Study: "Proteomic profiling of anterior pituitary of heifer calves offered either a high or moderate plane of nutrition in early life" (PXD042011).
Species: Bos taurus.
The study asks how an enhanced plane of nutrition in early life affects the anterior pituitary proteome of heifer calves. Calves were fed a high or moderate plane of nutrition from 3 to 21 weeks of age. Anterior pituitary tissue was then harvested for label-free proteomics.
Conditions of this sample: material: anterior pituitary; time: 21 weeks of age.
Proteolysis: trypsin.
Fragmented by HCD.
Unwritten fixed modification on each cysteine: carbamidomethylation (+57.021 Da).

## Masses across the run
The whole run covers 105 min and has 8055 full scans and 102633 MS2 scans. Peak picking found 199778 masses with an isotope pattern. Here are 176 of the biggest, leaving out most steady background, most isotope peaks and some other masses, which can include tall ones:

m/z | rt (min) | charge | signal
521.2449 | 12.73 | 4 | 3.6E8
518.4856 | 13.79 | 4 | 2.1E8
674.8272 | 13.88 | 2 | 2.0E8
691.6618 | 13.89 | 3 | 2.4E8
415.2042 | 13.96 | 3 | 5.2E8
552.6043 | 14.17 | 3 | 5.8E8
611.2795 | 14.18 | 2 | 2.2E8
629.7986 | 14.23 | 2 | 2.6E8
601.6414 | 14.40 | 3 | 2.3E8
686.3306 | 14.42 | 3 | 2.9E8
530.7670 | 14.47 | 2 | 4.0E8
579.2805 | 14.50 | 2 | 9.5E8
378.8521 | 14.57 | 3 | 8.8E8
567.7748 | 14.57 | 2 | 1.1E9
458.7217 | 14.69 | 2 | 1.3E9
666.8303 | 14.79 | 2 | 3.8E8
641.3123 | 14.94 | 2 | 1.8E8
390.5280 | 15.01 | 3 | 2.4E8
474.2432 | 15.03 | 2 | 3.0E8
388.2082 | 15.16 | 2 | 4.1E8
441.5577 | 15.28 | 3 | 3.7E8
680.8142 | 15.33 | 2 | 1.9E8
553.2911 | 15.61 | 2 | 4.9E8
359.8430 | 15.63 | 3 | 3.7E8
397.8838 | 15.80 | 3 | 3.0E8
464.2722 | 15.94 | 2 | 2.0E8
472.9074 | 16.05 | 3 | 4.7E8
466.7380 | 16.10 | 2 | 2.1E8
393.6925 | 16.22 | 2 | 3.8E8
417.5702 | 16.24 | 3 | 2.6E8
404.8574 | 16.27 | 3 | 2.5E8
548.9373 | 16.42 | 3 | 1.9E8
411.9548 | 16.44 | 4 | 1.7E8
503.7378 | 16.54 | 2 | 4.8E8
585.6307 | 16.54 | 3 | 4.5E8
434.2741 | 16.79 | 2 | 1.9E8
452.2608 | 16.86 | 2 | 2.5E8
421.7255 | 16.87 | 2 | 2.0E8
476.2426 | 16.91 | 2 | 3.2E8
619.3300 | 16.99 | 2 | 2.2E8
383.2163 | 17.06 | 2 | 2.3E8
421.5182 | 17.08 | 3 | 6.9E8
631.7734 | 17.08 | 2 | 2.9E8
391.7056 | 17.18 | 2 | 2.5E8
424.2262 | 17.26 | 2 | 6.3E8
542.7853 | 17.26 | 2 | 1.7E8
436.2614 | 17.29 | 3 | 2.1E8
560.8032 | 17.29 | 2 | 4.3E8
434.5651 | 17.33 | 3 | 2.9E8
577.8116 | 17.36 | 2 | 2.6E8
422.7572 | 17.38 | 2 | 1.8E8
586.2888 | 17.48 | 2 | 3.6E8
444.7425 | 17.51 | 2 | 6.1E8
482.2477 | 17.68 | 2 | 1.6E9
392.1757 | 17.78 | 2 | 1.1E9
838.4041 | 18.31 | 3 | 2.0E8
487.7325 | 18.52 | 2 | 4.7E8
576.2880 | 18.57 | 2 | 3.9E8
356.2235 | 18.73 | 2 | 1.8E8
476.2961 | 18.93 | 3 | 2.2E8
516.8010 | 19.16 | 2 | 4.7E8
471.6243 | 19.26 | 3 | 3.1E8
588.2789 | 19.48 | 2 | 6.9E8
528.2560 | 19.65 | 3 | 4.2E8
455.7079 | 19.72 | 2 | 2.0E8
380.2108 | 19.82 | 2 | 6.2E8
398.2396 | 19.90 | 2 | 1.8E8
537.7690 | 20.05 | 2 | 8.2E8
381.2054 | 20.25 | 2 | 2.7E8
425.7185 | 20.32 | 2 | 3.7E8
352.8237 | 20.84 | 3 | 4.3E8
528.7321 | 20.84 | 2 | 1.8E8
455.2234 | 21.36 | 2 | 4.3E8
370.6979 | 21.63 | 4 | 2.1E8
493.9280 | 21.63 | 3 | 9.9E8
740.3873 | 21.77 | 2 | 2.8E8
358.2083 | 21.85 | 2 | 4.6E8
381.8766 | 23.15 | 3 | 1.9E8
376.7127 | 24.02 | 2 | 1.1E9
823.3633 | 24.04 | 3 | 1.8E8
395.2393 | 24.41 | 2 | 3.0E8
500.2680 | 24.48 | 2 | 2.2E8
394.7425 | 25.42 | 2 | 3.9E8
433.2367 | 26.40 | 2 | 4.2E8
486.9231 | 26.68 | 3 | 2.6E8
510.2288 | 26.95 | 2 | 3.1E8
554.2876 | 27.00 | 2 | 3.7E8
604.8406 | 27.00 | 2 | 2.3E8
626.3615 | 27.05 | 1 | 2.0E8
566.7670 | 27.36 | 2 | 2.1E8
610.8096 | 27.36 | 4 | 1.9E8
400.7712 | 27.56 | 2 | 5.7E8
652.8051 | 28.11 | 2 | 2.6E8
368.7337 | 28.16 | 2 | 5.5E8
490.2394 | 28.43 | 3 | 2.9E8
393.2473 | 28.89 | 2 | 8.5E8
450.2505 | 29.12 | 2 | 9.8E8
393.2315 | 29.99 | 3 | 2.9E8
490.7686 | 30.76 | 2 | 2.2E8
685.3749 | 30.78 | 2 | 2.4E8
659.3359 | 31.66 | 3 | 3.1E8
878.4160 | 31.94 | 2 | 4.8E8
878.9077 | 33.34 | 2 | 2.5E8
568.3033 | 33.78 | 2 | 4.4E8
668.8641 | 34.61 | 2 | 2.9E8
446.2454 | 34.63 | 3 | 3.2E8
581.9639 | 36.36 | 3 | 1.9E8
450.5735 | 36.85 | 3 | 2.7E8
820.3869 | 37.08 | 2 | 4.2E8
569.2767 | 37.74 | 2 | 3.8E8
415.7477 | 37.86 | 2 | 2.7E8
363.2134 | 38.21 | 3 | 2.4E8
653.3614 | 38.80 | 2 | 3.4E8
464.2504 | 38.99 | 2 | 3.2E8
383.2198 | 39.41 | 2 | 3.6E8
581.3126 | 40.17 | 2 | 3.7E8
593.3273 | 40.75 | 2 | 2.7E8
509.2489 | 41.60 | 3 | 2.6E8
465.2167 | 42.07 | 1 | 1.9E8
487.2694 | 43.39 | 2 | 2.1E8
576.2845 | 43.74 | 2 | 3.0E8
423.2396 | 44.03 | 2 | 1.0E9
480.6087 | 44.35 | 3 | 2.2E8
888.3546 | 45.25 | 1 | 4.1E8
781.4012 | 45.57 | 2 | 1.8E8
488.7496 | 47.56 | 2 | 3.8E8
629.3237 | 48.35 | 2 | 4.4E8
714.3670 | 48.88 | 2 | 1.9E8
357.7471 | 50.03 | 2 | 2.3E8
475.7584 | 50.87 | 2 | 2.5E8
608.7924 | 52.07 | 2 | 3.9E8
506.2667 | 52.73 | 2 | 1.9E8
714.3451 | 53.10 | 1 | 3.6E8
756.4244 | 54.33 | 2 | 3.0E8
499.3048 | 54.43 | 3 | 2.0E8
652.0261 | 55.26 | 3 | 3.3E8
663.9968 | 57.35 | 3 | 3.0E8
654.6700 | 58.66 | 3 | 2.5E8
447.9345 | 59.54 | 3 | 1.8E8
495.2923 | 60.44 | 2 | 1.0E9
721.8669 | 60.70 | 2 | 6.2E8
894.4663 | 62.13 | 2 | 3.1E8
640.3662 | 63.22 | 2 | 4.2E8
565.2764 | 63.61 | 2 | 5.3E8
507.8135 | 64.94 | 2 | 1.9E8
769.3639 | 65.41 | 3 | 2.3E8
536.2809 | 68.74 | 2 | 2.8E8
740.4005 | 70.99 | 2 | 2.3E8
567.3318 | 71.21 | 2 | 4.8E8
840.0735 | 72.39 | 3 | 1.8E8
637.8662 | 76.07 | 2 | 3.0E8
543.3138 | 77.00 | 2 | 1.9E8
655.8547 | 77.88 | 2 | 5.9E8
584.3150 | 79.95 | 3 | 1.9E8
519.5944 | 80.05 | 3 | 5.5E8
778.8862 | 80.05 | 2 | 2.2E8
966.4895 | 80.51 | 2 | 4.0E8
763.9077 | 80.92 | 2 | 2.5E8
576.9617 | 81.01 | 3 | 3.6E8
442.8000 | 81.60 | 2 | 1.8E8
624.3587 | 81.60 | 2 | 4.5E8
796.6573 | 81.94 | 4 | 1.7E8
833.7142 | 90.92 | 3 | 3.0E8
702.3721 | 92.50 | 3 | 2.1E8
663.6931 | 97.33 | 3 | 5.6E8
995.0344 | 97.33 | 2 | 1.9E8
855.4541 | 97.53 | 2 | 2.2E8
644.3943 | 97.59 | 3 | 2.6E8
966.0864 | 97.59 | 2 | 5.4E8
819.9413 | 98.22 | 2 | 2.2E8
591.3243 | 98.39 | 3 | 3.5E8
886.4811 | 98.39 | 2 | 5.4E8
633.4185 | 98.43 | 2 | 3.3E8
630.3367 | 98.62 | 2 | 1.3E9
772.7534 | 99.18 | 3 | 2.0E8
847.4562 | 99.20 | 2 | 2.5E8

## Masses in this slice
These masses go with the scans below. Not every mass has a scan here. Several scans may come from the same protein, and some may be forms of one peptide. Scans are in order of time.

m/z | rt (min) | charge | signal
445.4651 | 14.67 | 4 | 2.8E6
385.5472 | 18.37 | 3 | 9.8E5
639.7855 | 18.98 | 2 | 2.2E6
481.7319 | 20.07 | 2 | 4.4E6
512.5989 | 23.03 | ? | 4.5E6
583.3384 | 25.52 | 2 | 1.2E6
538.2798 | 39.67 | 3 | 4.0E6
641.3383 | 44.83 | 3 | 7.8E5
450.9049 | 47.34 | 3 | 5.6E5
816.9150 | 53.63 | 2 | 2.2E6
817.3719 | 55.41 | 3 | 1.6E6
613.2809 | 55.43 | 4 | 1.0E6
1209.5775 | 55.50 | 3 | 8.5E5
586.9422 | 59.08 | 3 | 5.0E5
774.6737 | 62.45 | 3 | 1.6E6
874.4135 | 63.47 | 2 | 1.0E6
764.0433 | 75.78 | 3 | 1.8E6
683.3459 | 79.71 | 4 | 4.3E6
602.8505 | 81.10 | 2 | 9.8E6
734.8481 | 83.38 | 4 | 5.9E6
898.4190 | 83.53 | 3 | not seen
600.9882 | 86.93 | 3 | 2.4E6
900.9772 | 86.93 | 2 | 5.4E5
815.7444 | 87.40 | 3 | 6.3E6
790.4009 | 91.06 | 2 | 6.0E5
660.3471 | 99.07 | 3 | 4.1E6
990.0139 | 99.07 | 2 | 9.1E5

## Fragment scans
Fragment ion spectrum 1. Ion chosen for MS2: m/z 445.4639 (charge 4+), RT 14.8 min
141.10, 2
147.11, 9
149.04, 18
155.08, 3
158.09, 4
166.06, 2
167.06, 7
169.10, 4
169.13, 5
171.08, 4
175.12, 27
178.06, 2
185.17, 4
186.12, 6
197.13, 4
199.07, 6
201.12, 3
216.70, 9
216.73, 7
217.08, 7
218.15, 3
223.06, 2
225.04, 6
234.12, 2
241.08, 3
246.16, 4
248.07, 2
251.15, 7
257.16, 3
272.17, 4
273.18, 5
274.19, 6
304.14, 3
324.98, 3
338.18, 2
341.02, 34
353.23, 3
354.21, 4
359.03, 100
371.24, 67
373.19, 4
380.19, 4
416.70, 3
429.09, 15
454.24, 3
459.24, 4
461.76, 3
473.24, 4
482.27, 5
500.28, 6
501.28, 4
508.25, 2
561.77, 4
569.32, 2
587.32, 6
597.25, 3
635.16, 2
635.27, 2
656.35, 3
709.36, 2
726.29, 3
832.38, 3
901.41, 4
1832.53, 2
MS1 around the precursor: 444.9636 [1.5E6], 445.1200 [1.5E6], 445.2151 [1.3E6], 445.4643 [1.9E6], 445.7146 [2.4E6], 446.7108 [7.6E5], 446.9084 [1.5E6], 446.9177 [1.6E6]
Ranking: {"RTDKDSEISCSEPVR": "high, 99%"}
Fragment assignments:
ion	m/z
y1-17	158.09
y1	175.12
y3(2+)	186.12
y2-17	257.16
y2	274.19
y3-18	353.23
y3-17	354.21
y3	371.24
b3	373.19
b7(2+)	416.70
b8(2+)	473.24
y4-18	482.27
y4	500.28
b4	501.28
y5	587.32
b7	832.38

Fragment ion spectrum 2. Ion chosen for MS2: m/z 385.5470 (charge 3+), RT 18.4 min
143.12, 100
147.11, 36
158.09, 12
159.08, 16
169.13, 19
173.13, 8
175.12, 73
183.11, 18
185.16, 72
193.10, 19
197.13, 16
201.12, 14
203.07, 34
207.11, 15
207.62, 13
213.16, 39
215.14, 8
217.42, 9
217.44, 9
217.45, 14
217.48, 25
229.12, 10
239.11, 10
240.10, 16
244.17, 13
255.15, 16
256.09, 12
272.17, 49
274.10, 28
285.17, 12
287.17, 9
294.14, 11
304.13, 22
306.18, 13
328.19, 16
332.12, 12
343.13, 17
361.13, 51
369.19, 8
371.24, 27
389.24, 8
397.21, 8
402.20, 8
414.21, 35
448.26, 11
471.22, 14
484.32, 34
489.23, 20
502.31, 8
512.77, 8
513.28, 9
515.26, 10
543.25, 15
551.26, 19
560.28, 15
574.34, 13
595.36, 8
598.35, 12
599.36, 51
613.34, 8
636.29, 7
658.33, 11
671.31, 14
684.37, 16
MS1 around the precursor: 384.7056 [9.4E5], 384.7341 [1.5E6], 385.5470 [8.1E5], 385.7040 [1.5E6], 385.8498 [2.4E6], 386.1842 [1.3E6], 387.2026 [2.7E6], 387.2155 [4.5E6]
Ranking: {"RGAEEQLVPR": "high, 99%"}
Fragment assignments:
ion	m/z
y1-17	158.09
y1	175.12
y2-17	255.15
y2	272.17
b3	285.17
y3	371.24
b4	414.21
y4	484.32
a5	515.26
b5	543.25
y5-17	595.36
b6	671.31

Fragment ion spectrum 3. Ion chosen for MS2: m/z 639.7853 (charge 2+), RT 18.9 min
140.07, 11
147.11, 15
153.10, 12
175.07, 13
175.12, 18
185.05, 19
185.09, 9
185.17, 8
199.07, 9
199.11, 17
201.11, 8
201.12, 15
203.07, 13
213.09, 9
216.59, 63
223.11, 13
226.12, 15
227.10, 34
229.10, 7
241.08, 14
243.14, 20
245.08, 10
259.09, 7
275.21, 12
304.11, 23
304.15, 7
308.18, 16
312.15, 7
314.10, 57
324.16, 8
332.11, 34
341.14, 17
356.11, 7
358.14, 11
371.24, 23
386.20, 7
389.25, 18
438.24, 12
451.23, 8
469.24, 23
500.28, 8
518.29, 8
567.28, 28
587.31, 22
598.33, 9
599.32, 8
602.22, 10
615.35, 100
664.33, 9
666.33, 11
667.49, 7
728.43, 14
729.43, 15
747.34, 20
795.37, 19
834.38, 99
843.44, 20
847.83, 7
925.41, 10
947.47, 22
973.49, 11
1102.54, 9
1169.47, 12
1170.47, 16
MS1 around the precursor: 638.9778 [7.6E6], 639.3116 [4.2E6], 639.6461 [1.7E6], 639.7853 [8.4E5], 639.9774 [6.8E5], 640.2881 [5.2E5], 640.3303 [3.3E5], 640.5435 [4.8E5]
Compared with scan 1, the neutral mass is about 500.27 Da lighter. Recurring here: that scan's y1, y3, y4 and y5. Moved by the same mass: scan 1's b7 to 332.11 (b3 here).
Ranking: {"DSEISCSEPVR": "high, 99%"}
Fragment assignments:
ion	m/z
a2	175.07
y1	175.12
b2-18	185.05
b2	203.07
a3	304.11
b3-18	314.10
b3	332.11
y3	371.24
y4	500.28
y5	587.31
y6	747.34
y7	834.38
y8	947.47

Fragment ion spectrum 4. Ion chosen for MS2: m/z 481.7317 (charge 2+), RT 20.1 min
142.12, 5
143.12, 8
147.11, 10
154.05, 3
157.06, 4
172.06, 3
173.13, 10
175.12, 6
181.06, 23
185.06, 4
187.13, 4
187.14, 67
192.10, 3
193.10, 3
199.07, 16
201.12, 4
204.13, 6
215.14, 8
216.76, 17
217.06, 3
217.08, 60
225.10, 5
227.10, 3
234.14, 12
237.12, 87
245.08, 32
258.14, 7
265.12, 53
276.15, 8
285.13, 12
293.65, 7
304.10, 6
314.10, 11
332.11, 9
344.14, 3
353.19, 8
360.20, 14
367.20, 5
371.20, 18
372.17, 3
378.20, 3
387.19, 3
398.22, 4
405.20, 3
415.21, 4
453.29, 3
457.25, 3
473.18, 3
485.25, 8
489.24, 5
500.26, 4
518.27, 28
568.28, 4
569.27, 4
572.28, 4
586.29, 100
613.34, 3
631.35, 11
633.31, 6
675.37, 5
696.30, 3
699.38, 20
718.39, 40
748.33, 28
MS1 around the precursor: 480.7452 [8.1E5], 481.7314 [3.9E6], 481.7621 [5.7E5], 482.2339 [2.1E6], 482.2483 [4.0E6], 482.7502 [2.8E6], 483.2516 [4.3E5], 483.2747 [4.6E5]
Ranking: {"DESLFHSK": "high, 99%"}
Fragment assignments:
ion	m/z
y1	147.11
a2	217.08
y2	234.14
b2	245.08
b3-18	314.10
b3	332.11
y3-18	353.19
y3	371.20
internal-FHS	372.17
internal-LFH	398.22
y7-18(2+)	415.21
internal-SLFH	485.25
y4-18	500.26
y4	518.27
y5-18	613.34
y5	631.35
y6	718.39
Likely also present: TYIPEGQR/2 at m/z 482.25, with y1 175.12, b2 265.12, y3 360.20, b3 378.20, y4 489.24, y5 586.29, y6 699.38

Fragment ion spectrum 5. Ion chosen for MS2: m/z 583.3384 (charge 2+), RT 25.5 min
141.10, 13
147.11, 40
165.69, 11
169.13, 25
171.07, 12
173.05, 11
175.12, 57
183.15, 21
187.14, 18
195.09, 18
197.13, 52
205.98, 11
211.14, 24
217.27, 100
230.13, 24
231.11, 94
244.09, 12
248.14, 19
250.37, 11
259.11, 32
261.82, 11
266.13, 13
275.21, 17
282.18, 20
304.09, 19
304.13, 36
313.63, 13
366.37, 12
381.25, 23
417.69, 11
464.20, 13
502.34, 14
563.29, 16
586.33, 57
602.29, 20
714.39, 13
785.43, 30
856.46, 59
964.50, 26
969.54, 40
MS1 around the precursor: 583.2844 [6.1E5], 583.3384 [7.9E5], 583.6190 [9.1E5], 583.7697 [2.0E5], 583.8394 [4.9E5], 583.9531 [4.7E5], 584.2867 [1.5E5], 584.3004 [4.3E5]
Ranking: {"VPLAAQPQVSR": "high, 99%"}
Fragment assignments:
ion	m/z
a2	169.13
y1	175.12
b2	197.13
internal-PLA	282.18
b4	381.25
y5	586.33
y6	714.39
y7	785.43
y8	856.46

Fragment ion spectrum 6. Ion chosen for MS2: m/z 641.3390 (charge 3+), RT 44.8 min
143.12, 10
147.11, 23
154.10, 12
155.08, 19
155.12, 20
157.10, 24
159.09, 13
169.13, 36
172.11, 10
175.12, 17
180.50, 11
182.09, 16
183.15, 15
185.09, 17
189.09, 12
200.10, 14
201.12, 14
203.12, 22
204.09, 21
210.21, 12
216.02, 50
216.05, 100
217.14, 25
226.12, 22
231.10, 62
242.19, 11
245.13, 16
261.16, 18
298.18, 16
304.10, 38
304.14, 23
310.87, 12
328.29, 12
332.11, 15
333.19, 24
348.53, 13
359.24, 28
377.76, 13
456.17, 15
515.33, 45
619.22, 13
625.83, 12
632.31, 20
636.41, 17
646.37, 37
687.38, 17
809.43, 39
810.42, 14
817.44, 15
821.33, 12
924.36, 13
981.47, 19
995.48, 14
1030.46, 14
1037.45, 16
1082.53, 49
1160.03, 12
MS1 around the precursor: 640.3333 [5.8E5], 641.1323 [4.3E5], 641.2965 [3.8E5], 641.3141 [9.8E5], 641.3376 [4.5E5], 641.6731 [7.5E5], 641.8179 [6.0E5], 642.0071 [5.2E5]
Ranking: {"SPLKPLPQEDQQVEWK": "fairly high, 90%"}
Fragment assignments:
ion	m/z
y1	147.11
a2	157.10
imm. W	159.09
b2	185.09
b3	298.18
y2	333.19
b6	636.41
y6	817.44
Likely also present: QATGDYMGVALR/2 at m/z 641.32, with y1 175.12, b2 200.10, y3 359.24, y5 515.33, y6 646.37, y7 809.43, y10 1082.53

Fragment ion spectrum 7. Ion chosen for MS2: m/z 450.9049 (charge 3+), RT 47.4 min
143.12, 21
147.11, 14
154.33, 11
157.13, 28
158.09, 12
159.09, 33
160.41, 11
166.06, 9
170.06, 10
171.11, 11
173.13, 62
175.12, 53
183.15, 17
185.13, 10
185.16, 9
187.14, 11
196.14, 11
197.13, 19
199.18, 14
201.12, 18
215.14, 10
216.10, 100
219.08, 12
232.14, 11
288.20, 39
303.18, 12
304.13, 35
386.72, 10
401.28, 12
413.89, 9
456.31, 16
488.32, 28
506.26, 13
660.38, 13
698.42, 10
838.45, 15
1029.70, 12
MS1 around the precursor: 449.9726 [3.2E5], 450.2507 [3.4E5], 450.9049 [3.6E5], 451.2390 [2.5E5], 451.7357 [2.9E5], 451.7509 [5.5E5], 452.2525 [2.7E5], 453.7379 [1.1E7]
Ranking: unknown

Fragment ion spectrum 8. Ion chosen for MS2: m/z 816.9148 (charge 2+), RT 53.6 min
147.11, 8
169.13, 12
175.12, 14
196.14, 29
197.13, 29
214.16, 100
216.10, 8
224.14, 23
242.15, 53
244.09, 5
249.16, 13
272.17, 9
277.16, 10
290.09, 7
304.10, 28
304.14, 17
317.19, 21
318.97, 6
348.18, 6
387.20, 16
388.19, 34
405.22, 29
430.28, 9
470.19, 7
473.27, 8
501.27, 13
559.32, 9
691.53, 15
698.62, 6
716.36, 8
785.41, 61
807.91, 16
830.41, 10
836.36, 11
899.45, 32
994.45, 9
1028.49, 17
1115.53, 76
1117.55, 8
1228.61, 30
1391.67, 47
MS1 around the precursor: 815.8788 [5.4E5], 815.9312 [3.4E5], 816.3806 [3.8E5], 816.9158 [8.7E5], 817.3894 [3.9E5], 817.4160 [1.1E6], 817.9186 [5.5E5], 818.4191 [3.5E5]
Ranking: {"QIYLSENPEEIAAR": "high, 99%"}
Fragment assignments:
ion	m/z
y1	175.12
a2	214.16
internal-EN-28	216.10
b2-18	224.14
b2	242.15
internal-EN	244.09
internal-IY-28	249.16
internal-IY	277.16
y3	317.19
b3-18	387.20
b3-17	388.19
b3	405.22
y4	430.28
internal-ENPE	470.19
b4-17	501.27
y5	559.32
b6-18	716.36
y7	785.41
parent-18(2+)	807.91
b7-18	830.41
y8	899.45
y9	1028.49
y10	1115.53
y11	1228.61
y12	1391.67

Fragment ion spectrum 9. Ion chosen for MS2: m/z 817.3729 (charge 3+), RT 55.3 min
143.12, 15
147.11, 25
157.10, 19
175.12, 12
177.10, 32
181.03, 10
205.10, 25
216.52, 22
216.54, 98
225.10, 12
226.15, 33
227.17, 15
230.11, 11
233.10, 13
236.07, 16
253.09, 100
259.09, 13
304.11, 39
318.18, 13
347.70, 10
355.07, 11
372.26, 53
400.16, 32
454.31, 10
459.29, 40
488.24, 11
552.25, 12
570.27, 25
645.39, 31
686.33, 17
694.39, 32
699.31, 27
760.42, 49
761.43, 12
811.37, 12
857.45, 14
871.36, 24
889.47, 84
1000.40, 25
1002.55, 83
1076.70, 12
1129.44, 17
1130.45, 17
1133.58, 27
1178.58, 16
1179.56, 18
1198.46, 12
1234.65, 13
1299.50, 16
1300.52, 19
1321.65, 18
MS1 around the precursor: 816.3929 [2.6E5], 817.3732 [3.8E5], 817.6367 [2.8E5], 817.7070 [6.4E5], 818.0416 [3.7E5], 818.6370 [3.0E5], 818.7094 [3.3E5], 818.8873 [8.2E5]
Ranking: {"DHFGLEGDEESTMLEDSVSPKK": "high, 99%"}
Fragment assignments:
ion	m/z
y1	147.11
internal-FG-28	177.10
internal-FG	205.10
a2	225.10
internal-PK	226.15
internal-TM	233.10
b2	253.09
internal-EE	259.09
internal-FGL	318.18
y3	372.26
b3	400.16
y4	459.29
b5-18	552.25
b5	570.27
y6	645.39
b6	699.31
y7	760.42
parent-18(3+)	811.37
b8	871.36
y8	889.47
b9	1000.40
y9	1002.55
b10	1129.44
b10 isotope	1130.45
y10	1133.58
b11-18	1198.46
b12-18	1299.50
y12	1321.65

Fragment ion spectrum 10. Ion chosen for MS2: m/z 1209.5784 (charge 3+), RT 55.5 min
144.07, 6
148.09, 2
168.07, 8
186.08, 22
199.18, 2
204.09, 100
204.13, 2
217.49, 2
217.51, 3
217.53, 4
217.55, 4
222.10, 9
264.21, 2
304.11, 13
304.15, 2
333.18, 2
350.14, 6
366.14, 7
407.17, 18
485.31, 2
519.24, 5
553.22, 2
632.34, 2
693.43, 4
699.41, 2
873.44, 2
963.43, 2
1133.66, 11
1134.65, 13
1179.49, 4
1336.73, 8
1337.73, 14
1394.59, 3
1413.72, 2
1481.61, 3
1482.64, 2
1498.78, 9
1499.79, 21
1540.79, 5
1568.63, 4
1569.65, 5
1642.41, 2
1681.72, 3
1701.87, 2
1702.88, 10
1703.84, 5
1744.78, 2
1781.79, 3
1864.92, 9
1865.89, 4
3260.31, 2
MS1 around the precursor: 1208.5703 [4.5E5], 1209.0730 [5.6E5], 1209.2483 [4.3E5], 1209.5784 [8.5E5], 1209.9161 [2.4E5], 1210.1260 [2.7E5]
Ranking: {"LIAASSRPN(deam)QASSEGQFVVLSSSQSEESDLGEEGK picked at isotope +2": "low, 55%", "LIAASSRPNQASSEGQ(deam)FVVLSSSQSEESDLGEEGK picked at isotope +2": "very low, 15%", "LIAASSRPNQ(deam)ASSEGQFVVLSSSQSEESDLGEEGK picked at isotope +2": "very low, 15%"}
Fragment assignments (best match):
ion	m/z
a2	199.18
y2	204.13
y3	333.18
y5	519.24
b7	699.41
b17(2+)	873.44
y9	963.43
y11	1179.49
y13	1394.59
b14	1413.72
y14	1481.61
y15	1568.63
y16	1681.72

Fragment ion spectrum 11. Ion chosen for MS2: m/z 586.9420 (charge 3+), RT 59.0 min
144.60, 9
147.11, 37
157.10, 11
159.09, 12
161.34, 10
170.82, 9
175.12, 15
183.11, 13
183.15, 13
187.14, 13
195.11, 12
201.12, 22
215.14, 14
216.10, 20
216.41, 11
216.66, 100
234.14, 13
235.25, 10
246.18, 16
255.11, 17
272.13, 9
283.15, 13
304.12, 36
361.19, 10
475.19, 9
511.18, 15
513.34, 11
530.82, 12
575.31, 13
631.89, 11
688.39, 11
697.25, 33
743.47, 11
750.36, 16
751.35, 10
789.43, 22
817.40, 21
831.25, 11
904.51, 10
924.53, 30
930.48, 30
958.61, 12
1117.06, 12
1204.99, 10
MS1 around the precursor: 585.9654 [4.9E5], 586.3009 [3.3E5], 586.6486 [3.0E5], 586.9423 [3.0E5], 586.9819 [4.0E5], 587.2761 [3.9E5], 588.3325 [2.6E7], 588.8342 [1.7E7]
Ranking: {"DHEEWICTINNISK": "high, 99%"}
Fragment assignments:
ion	m/z
y1	147.11
imm. W	159.09
y2	234.14
b4	511.18
y5	575.31
y6	688.39
b5	697.25
y7	789.43

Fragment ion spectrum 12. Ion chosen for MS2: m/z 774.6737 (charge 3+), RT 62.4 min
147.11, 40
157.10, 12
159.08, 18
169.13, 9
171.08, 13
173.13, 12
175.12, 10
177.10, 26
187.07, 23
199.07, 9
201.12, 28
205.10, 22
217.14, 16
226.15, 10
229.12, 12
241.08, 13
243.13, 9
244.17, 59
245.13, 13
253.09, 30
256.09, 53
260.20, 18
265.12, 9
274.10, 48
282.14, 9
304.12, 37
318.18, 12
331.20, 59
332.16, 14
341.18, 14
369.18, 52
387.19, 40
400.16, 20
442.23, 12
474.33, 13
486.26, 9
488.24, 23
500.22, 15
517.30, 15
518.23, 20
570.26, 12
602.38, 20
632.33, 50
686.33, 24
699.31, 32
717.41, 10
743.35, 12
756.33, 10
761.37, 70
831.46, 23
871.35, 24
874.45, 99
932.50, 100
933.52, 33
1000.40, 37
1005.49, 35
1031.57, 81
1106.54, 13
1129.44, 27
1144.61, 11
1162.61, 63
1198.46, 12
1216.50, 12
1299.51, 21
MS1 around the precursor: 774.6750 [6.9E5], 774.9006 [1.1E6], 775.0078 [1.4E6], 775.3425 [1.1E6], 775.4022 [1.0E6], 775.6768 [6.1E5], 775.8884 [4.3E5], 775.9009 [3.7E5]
Compared with scan 9, this peptide measures about 128.10 Da lighter. Recurring here: that scan's b2, b3, b5, b6, b8, b9, b10 and y1. Moved by the same mass: that scan's y3 to 244.17 (y2 here), y4 to 331.20 (y3 here), y6 to 517.30 (y5 here), y7 to 632.33 (y6 here), y8 to 761.37 (y7 here).
Ranking: {"DHFGLEGDEESTMLEDSVSPK": "high, 99%"}
Fragment assignments:
ion	m/z
y1	147.11
y3-18(2+)	157.10
internal-FG-28	177.10
internal-FG	205.10
internal-ML-28	217.14
y2-18	226.15
internal-LE	243.13
y2	244.17
internal-ML	245.13
b2	253.09
internal-FGL	318.18
y3	331.20
b3	400.16
y5	517.30
b5	570.26
y6	632.33
b6	699.31
y7-18	743.35
b7	756.33
y7	761.37
b8	871.35
y8	874.45
b9	1000.40
y9	1005.49
y10	1106.54
b10	1129.44
b11-18	1198.46
b12-18	1299.51
Likely also present: DASLMVTNDGATILK/2 at m/z 774.90, with b2 187.07, y2 260.20, b3 274.10, b4 387.19, y4 474.33, b5 518.23, y6 602.38, y7 717.41, y8 831.46, y9 932.50, y10 1031.57, y11 1162.61

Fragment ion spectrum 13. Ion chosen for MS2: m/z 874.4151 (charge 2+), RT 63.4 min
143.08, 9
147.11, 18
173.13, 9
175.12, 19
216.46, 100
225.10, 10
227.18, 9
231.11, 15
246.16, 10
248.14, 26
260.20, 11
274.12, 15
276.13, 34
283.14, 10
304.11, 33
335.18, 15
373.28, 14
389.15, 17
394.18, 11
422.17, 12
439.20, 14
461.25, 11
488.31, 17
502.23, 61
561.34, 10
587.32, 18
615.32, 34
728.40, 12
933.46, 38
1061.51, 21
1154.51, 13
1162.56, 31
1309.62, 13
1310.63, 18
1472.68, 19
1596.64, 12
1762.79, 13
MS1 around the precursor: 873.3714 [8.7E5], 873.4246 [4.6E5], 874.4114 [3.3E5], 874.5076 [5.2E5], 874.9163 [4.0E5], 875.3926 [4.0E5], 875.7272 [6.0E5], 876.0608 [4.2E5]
Ranking: {"QFYFTQGGNLMSQAR": "high, 99%"}
Fragment assignments:
ion	m/z
y1	175.12
y2	246.16
a2	248.14
b2	276.13
b3-17	422.17
b3	439.20
y4	461.25
y9	933.46
y10	1061.51
y11	1162.56
y12	1309.62
y12 isotope	1310.63
y13	1472.68

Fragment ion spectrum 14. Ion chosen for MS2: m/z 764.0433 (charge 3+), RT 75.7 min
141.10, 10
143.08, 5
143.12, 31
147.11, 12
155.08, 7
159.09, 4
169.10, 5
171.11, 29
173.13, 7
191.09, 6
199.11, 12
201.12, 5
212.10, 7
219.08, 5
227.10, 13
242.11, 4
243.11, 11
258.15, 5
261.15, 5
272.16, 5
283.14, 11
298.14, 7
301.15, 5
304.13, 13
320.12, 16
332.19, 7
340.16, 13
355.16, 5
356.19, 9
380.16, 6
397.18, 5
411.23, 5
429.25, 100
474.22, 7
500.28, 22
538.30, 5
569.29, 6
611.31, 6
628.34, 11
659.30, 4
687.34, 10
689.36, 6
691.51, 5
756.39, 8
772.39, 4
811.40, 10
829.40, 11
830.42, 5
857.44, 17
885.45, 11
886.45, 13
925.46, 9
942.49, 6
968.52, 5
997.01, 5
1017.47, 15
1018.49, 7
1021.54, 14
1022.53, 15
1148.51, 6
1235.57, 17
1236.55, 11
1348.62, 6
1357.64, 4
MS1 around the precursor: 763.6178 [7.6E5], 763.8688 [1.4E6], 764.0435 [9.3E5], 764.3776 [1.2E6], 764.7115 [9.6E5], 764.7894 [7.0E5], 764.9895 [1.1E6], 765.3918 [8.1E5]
Ranking: {"AVTDSINQLISMCTQQAPGQK": "high, 99%"}
Fragment assignments:
ion	m/z
internal-AP-28	141.10
a2	143.12
y1	147.11
internal-PG	155.08
internal-AP	169.10
b2	171.11
internal-SM-28	191.09
internal-SM	219.08
internal-NQ	243.11
y2-17	258.15
b3	272.16
internal-PGQ	283.14
y3	332.19
internal-INQ	356.19
y4-18	411.23
y4	429.25
b5	474.22
y5	500.28
b6-18	569.29
y6-17	611.31
y6	628.34
y7	756.39
b8-18	811.40
b8	829.40
y8	857.44
b9-17	925.46
b9	942.49
y9	1017.47
y10	1148.51
y12	1348.62

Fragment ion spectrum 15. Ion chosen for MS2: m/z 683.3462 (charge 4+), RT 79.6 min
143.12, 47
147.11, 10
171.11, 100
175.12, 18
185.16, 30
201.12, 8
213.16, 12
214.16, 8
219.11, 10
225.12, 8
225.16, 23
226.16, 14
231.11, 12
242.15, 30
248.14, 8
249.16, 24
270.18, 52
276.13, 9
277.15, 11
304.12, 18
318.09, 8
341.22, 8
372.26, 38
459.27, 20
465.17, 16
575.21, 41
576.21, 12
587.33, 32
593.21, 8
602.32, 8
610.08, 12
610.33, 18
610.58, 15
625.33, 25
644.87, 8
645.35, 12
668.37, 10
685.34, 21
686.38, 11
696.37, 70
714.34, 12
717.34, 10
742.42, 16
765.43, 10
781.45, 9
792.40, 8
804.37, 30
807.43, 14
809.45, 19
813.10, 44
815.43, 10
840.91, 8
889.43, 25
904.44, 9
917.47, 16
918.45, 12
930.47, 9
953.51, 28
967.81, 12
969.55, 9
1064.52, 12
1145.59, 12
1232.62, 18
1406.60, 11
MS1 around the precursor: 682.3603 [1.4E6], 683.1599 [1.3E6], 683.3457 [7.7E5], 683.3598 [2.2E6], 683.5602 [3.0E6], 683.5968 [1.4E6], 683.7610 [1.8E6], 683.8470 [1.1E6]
Ranking: {"ERIPEALSGPPSDFGLFLSDDDPKK": "high, 99%"}
Fragment assignments:
ion	m/z
y1	147.11
internal-SDD	318.09
y3	372.26
b5	625.33
a6	668.37
b6	696.37
y6	717.34
a7	781.45
y7	804.37
b7	809.45
y15(2+)	840.91
y16(2+)	889.43
b9	953.51
y9	1064.52

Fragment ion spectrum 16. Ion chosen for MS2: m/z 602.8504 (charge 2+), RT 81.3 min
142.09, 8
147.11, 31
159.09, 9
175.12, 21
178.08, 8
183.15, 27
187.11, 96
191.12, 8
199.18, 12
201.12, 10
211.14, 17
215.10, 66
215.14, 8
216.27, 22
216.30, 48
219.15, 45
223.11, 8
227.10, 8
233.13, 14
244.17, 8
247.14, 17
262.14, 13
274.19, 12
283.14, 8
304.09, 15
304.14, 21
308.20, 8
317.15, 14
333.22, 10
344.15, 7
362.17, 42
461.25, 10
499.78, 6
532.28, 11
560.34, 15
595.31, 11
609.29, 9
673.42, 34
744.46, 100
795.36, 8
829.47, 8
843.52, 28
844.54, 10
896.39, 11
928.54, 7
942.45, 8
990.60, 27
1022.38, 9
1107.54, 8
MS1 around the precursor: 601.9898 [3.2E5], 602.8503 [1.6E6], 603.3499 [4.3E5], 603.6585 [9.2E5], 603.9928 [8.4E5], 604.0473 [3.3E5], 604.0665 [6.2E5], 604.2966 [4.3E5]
Ranking: {"DVFVAIVQSVK": "high, 99%"}
Fragment assignments:
ion	m/z
y1	147.11
a2	187.11
b2	215.10
internal-VF-28	219.15
internal-VF	247.14
y3	333.22
b3	362.17
y5	560.34
y6	673.42
y7	744.46
y8	843.52
y9	990.60

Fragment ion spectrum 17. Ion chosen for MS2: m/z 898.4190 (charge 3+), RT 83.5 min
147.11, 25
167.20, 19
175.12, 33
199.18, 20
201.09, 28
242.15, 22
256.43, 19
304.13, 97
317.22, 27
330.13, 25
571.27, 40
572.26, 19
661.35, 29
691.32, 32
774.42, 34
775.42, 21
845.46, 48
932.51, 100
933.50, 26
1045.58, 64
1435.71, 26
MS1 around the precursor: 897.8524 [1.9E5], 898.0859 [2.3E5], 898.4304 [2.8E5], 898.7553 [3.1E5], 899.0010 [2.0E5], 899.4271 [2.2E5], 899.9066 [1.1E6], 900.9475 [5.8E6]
Ranking: {"QLAEEPMDTDQGSNMLSAIQSEVAK picked at isotope +1": "medium, 80%", "QLAEEPMDTDQGSN(deam)MLSAIQSEVAK": "very low, 5%"}
The 1 Da shift has two readings: isotope or deamidation.
Fragment assignments (best match):
ion	m/z
y1	147.11
internal-AE	201.09
b2	242.15
y3	317.22
internal-AEE	330.13
b5	571.27
y6	661.35
y7	774.42
y8	845.46
y9	932.51
y10	1045.58

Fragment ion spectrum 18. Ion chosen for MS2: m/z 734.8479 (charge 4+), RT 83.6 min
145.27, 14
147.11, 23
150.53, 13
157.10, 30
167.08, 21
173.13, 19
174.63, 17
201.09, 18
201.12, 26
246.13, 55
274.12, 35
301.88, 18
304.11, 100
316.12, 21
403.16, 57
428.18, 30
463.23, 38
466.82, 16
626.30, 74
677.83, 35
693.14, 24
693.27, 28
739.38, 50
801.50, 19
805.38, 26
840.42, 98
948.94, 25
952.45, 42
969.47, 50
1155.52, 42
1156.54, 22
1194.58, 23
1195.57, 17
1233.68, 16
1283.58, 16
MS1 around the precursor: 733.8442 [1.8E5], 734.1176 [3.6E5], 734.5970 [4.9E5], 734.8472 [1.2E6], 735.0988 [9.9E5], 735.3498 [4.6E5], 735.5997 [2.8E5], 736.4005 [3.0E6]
Ranking: {"YRGSIRDFPDFNPSQDAETLYNAMK picked at isotope +1": "fairly high, 90%"}
Fragment assignments:
ion	m/z
y1	147.11
internal-SI-28	173.13
internal-AE	201.09
internal-SI	201.12
internal-PSQD	428.18
y4	463.23
y5	626.30
b11(2+)	677.83
y6	739.38
y7	840.42
y8	969.47
y11	1283.58

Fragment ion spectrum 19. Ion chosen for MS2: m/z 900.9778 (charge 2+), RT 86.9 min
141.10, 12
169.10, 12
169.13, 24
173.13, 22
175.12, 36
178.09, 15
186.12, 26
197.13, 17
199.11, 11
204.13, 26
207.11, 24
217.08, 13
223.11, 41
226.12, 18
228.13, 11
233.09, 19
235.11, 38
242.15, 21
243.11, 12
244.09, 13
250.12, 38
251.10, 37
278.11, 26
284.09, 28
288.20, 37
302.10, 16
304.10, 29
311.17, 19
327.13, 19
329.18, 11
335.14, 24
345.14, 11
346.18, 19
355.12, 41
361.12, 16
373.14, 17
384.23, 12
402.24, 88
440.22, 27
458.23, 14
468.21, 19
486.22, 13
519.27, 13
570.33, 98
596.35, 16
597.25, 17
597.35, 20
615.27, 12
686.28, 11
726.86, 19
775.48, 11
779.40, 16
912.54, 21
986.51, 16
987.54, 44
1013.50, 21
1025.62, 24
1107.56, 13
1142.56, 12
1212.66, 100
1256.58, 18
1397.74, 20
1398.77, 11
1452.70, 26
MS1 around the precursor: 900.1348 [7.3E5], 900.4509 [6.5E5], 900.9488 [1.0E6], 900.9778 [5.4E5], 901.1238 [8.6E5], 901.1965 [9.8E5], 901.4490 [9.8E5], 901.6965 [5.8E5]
Ranking: {"SETEESILHQLFIVR": "fairly high, 90%"}
Fragment assignments:
ion	m/z
y1	175.12
b2	217.08
y6	775.48
y7	912.54
y8	1025.62

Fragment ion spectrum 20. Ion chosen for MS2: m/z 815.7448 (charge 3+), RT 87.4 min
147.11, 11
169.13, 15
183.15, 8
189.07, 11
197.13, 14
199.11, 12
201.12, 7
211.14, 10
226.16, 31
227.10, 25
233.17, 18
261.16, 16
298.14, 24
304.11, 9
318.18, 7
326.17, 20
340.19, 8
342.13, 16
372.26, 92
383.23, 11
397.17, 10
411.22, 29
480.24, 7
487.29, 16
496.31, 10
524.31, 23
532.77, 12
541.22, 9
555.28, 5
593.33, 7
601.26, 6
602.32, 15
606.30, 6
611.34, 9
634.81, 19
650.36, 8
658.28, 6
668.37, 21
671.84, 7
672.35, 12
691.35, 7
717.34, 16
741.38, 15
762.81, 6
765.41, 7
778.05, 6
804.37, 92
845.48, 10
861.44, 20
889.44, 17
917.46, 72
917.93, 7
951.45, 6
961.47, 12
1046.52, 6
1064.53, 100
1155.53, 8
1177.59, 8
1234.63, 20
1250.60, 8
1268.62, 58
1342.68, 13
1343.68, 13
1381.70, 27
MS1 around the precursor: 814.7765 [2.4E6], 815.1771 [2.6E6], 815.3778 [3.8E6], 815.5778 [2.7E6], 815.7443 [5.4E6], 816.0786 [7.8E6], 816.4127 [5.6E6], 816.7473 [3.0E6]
Relative to scan 15, the neutral mass is about 285.14 Da lighter. Shared peaks include scan 15's y1, y3, y6, y7 and y16(2+). Moved by the same mass: that scan's b5 to 340.19 (b3 here), b6 to 411.22 (b4 here), b7 to 524.31 (b5 here), b9 to 668.37 (b7 here).
Ranking: {"IPEALSGPPSDFGLFLSDDDPKK": "high, 98%"}
Fragment assignments:
ion	m/z
y1	147.11
a2	183.15
internal-PE-28	199.11
internal-LS	201.12
b2	211.14
internal-PK	226.16
internal-PE	227.10
internal-LF-28	233.17
internal-LF	261.16
internal-PEA	298.14
internal-FGL	318.18
b3	340.19
y3	372.26
a4	383.23
internal-PPSD	397.17
b4	411.22
y4	487.29
a5	496.31
b5	524.31
y9(2+)	532.77
internal-PEALSG	555.28
b6-18	593.33
y5	602.32
b6	611.34
b7-18	650.36
b7	668.37
y12(2+)	691.35
y6	717.34
b8	765.41
y22(3+)	778.05
y7	804.37
y16(2+)	889.44
y8	917.46
y18(2+)	961.47
b11-18	1046.52
b11	1064.53
y11	1234.63
b13-18	1250.60
b13	1268.62
b14	1381.70

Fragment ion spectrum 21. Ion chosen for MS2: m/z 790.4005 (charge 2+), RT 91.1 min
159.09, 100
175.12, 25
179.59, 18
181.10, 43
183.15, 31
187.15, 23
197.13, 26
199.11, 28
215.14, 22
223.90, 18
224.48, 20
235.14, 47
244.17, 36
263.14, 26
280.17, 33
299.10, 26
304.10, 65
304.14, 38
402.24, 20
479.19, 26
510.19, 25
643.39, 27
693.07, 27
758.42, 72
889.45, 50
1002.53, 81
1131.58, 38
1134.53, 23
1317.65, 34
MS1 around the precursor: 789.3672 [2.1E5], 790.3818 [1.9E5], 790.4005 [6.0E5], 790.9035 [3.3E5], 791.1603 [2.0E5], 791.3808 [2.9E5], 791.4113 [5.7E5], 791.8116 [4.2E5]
Ranking: {"VYWELMDLNQIR": "high, 99%"}
Fragment assignments:
ion	m/z
imm. W	159.09
y1	175.12
a2	235.14
b2	263.14
y5	643.39
y6	758.42
y7	889.45
y8	1002.53
y9	1131.58
y10	1317.65

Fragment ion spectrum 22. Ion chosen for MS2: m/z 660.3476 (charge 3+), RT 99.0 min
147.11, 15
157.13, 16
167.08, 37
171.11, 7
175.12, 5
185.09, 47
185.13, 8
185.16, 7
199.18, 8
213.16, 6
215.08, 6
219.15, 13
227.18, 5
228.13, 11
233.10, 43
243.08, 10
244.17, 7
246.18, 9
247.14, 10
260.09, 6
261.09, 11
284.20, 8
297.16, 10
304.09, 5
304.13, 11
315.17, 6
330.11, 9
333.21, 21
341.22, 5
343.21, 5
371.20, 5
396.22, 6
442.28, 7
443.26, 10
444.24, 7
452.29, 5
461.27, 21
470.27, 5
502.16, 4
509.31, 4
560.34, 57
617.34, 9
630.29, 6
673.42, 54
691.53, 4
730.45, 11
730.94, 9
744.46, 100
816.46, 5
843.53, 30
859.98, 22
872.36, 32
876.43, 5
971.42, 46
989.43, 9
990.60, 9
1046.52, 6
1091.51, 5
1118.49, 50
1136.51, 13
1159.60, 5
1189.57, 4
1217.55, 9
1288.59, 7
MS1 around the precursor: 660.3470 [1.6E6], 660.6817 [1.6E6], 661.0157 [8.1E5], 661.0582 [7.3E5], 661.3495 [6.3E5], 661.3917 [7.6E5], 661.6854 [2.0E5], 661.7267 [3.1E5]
Compared with scan 16, this peptide measures about 774.33 Da heavier. The peaks in common include that scan's y1, y3, y5, y6, y7, y8 and y9. Moved by the same mass: that scan's b2 to 989.43 (b9 here), b3 to 1136.51 (b10 here).
Ranking: {"EMSGDVRDVFVAIVQSVK": "high, 99%"}
Fragment assignments:
ion	m/z
y1	147.11
internal-AI-28	157.13
internal-VA	171.11
internal-AI	185.13
internal-IV-28	185.16
internal-IV	213.16
internal-VF-28	219.15
internal-VQ	228.13
a2	233.10
b2-18	243.08
y2	246.18
internal-VF	247.14
internal-SGD	260.09
b2	261.09
internal-VAI	284.20
internal-VQS-18	297.16
internal-VQS	315.17
b3-18	330.11
y3	333.21
internal-IVQ	341.22
internal-DVR	371.20
y4-18	443.26
y4-17	444.24
y4	461.27
internal-VRDV	470.27
b5-18	502.16
y5	560.34
y6	673.42
y7	744.46
y15(2+)	816.46
y8	843.53
y16(2+)	859.98
b8-18	872.36
b9-18	971.42
b9	989.43
y9	990.60
b10-18	1118.49
b10	1136.51
b11-18	1217.55
b12-18	1288.59

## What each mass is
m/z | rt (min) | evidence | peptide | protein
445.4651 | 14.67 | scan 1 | RTDKDSEISCSEPVR | EPCAM
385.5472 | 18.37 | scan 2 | RGAEEQLVPR | A1BG
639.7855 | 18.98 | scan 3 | DSEISCSEPVR | EPCAM
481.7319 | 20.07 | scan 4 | DESLFHSK | EPCAM
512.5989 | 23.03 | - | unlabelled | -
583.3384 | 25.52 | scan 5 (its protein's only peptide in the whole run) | VPLAAQPQVSR | GPRIN3 (rests on one peptide)
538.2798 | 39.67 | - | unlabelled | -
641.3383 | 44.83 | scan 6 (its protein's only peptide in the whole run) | SPLKPLPQEDQQVEWK | ACP6 (rests on one peptide)
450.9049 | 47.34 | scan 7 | unlabelled | -
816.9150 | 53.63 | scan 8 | QIYLSENPEEIAAR | APPL1
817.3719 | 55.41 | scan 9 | DHFGLEGDEESTMLEDSVSPKK | TLN1
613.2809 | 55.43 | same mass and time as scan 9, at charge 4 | DHFGLEGDEESTMLEDSVSPKK | TLN1
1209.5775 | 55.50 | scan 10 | LIAASSRPN(deam)QASSEGQFVVLSSSQSEESDLGEEGK picked at isotope +2 (uncertain) | APPL1
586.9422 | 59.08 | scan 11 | DHEEWICTINNISK | APPL1
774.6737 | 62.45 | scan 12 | DHFGLEGDEESTMLEDSVSPK | TLN1
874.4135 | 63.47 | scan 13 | QFYFTQGGNLMSQAR | APPL1
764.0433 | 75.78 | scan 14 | AVTDSINQLISMCTQQAPGQK | TLN1
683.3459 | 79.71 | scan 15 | ERIPEALSGPPSDFGLFLSDDDPKK | TLN1
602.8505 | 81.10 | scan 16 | DVFVAIVQSVK | ANXA6
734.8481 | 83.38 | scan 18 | YRGSIRDFPDFNPSQDAETLYNAMK picked at isotope +1 | ANXA6
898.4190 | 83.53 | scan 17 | QLAEEPMDTDQGSNMLSAIQSEVAK picked at isotope +1 (uncertain) | UCHL5
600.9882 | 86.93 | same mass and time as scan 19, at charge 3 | SETEESILHQLFIVR | APPL1
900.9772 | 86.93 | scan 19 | SETEESILHQLFIVR | APPL1
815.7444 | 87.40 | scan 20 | IPEALSGPPSDFGLFLSDDDPKK | TLN1
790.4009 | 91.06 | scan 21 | VYWELMDLNQIR | ITFG1
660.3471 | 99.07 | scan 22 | EMSGDVRDVFVAIVQSVK | ANXA6
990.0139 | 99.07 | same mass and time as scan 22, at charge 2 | EMSGDVRDVFVAIVQSVK | ANXA6

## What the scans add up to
- Scans 1, 3 and 4: 3 peptides of Epithelial cell adhesion molecule (EPCAM, Q3T0L5). These scans cover residues 126-140 and 222-229 of its 314 residues.
- Scans 8, 10, 11, 13 and 19: 5 peptides of DCC-interacting protein 13-alpha (APPL1, A5PKI0). These scans cover residues 300-314, 362-389, 490-504 and 668-702 of its 708 residues.
- Scans 9, 12, 14, 15 and 20: 5 peptides of Talin 1 (TLN1, A0AAA9RW41). These scans cover residues 34-58, 407-428 and 1358-1378 of its 2558 residues.
- Scans 16, 18 and 22: 3 peptides of Annexin A6 (ANXA6, P79134). These scans cover residues 10-34 and 581-598 of its 673 residues.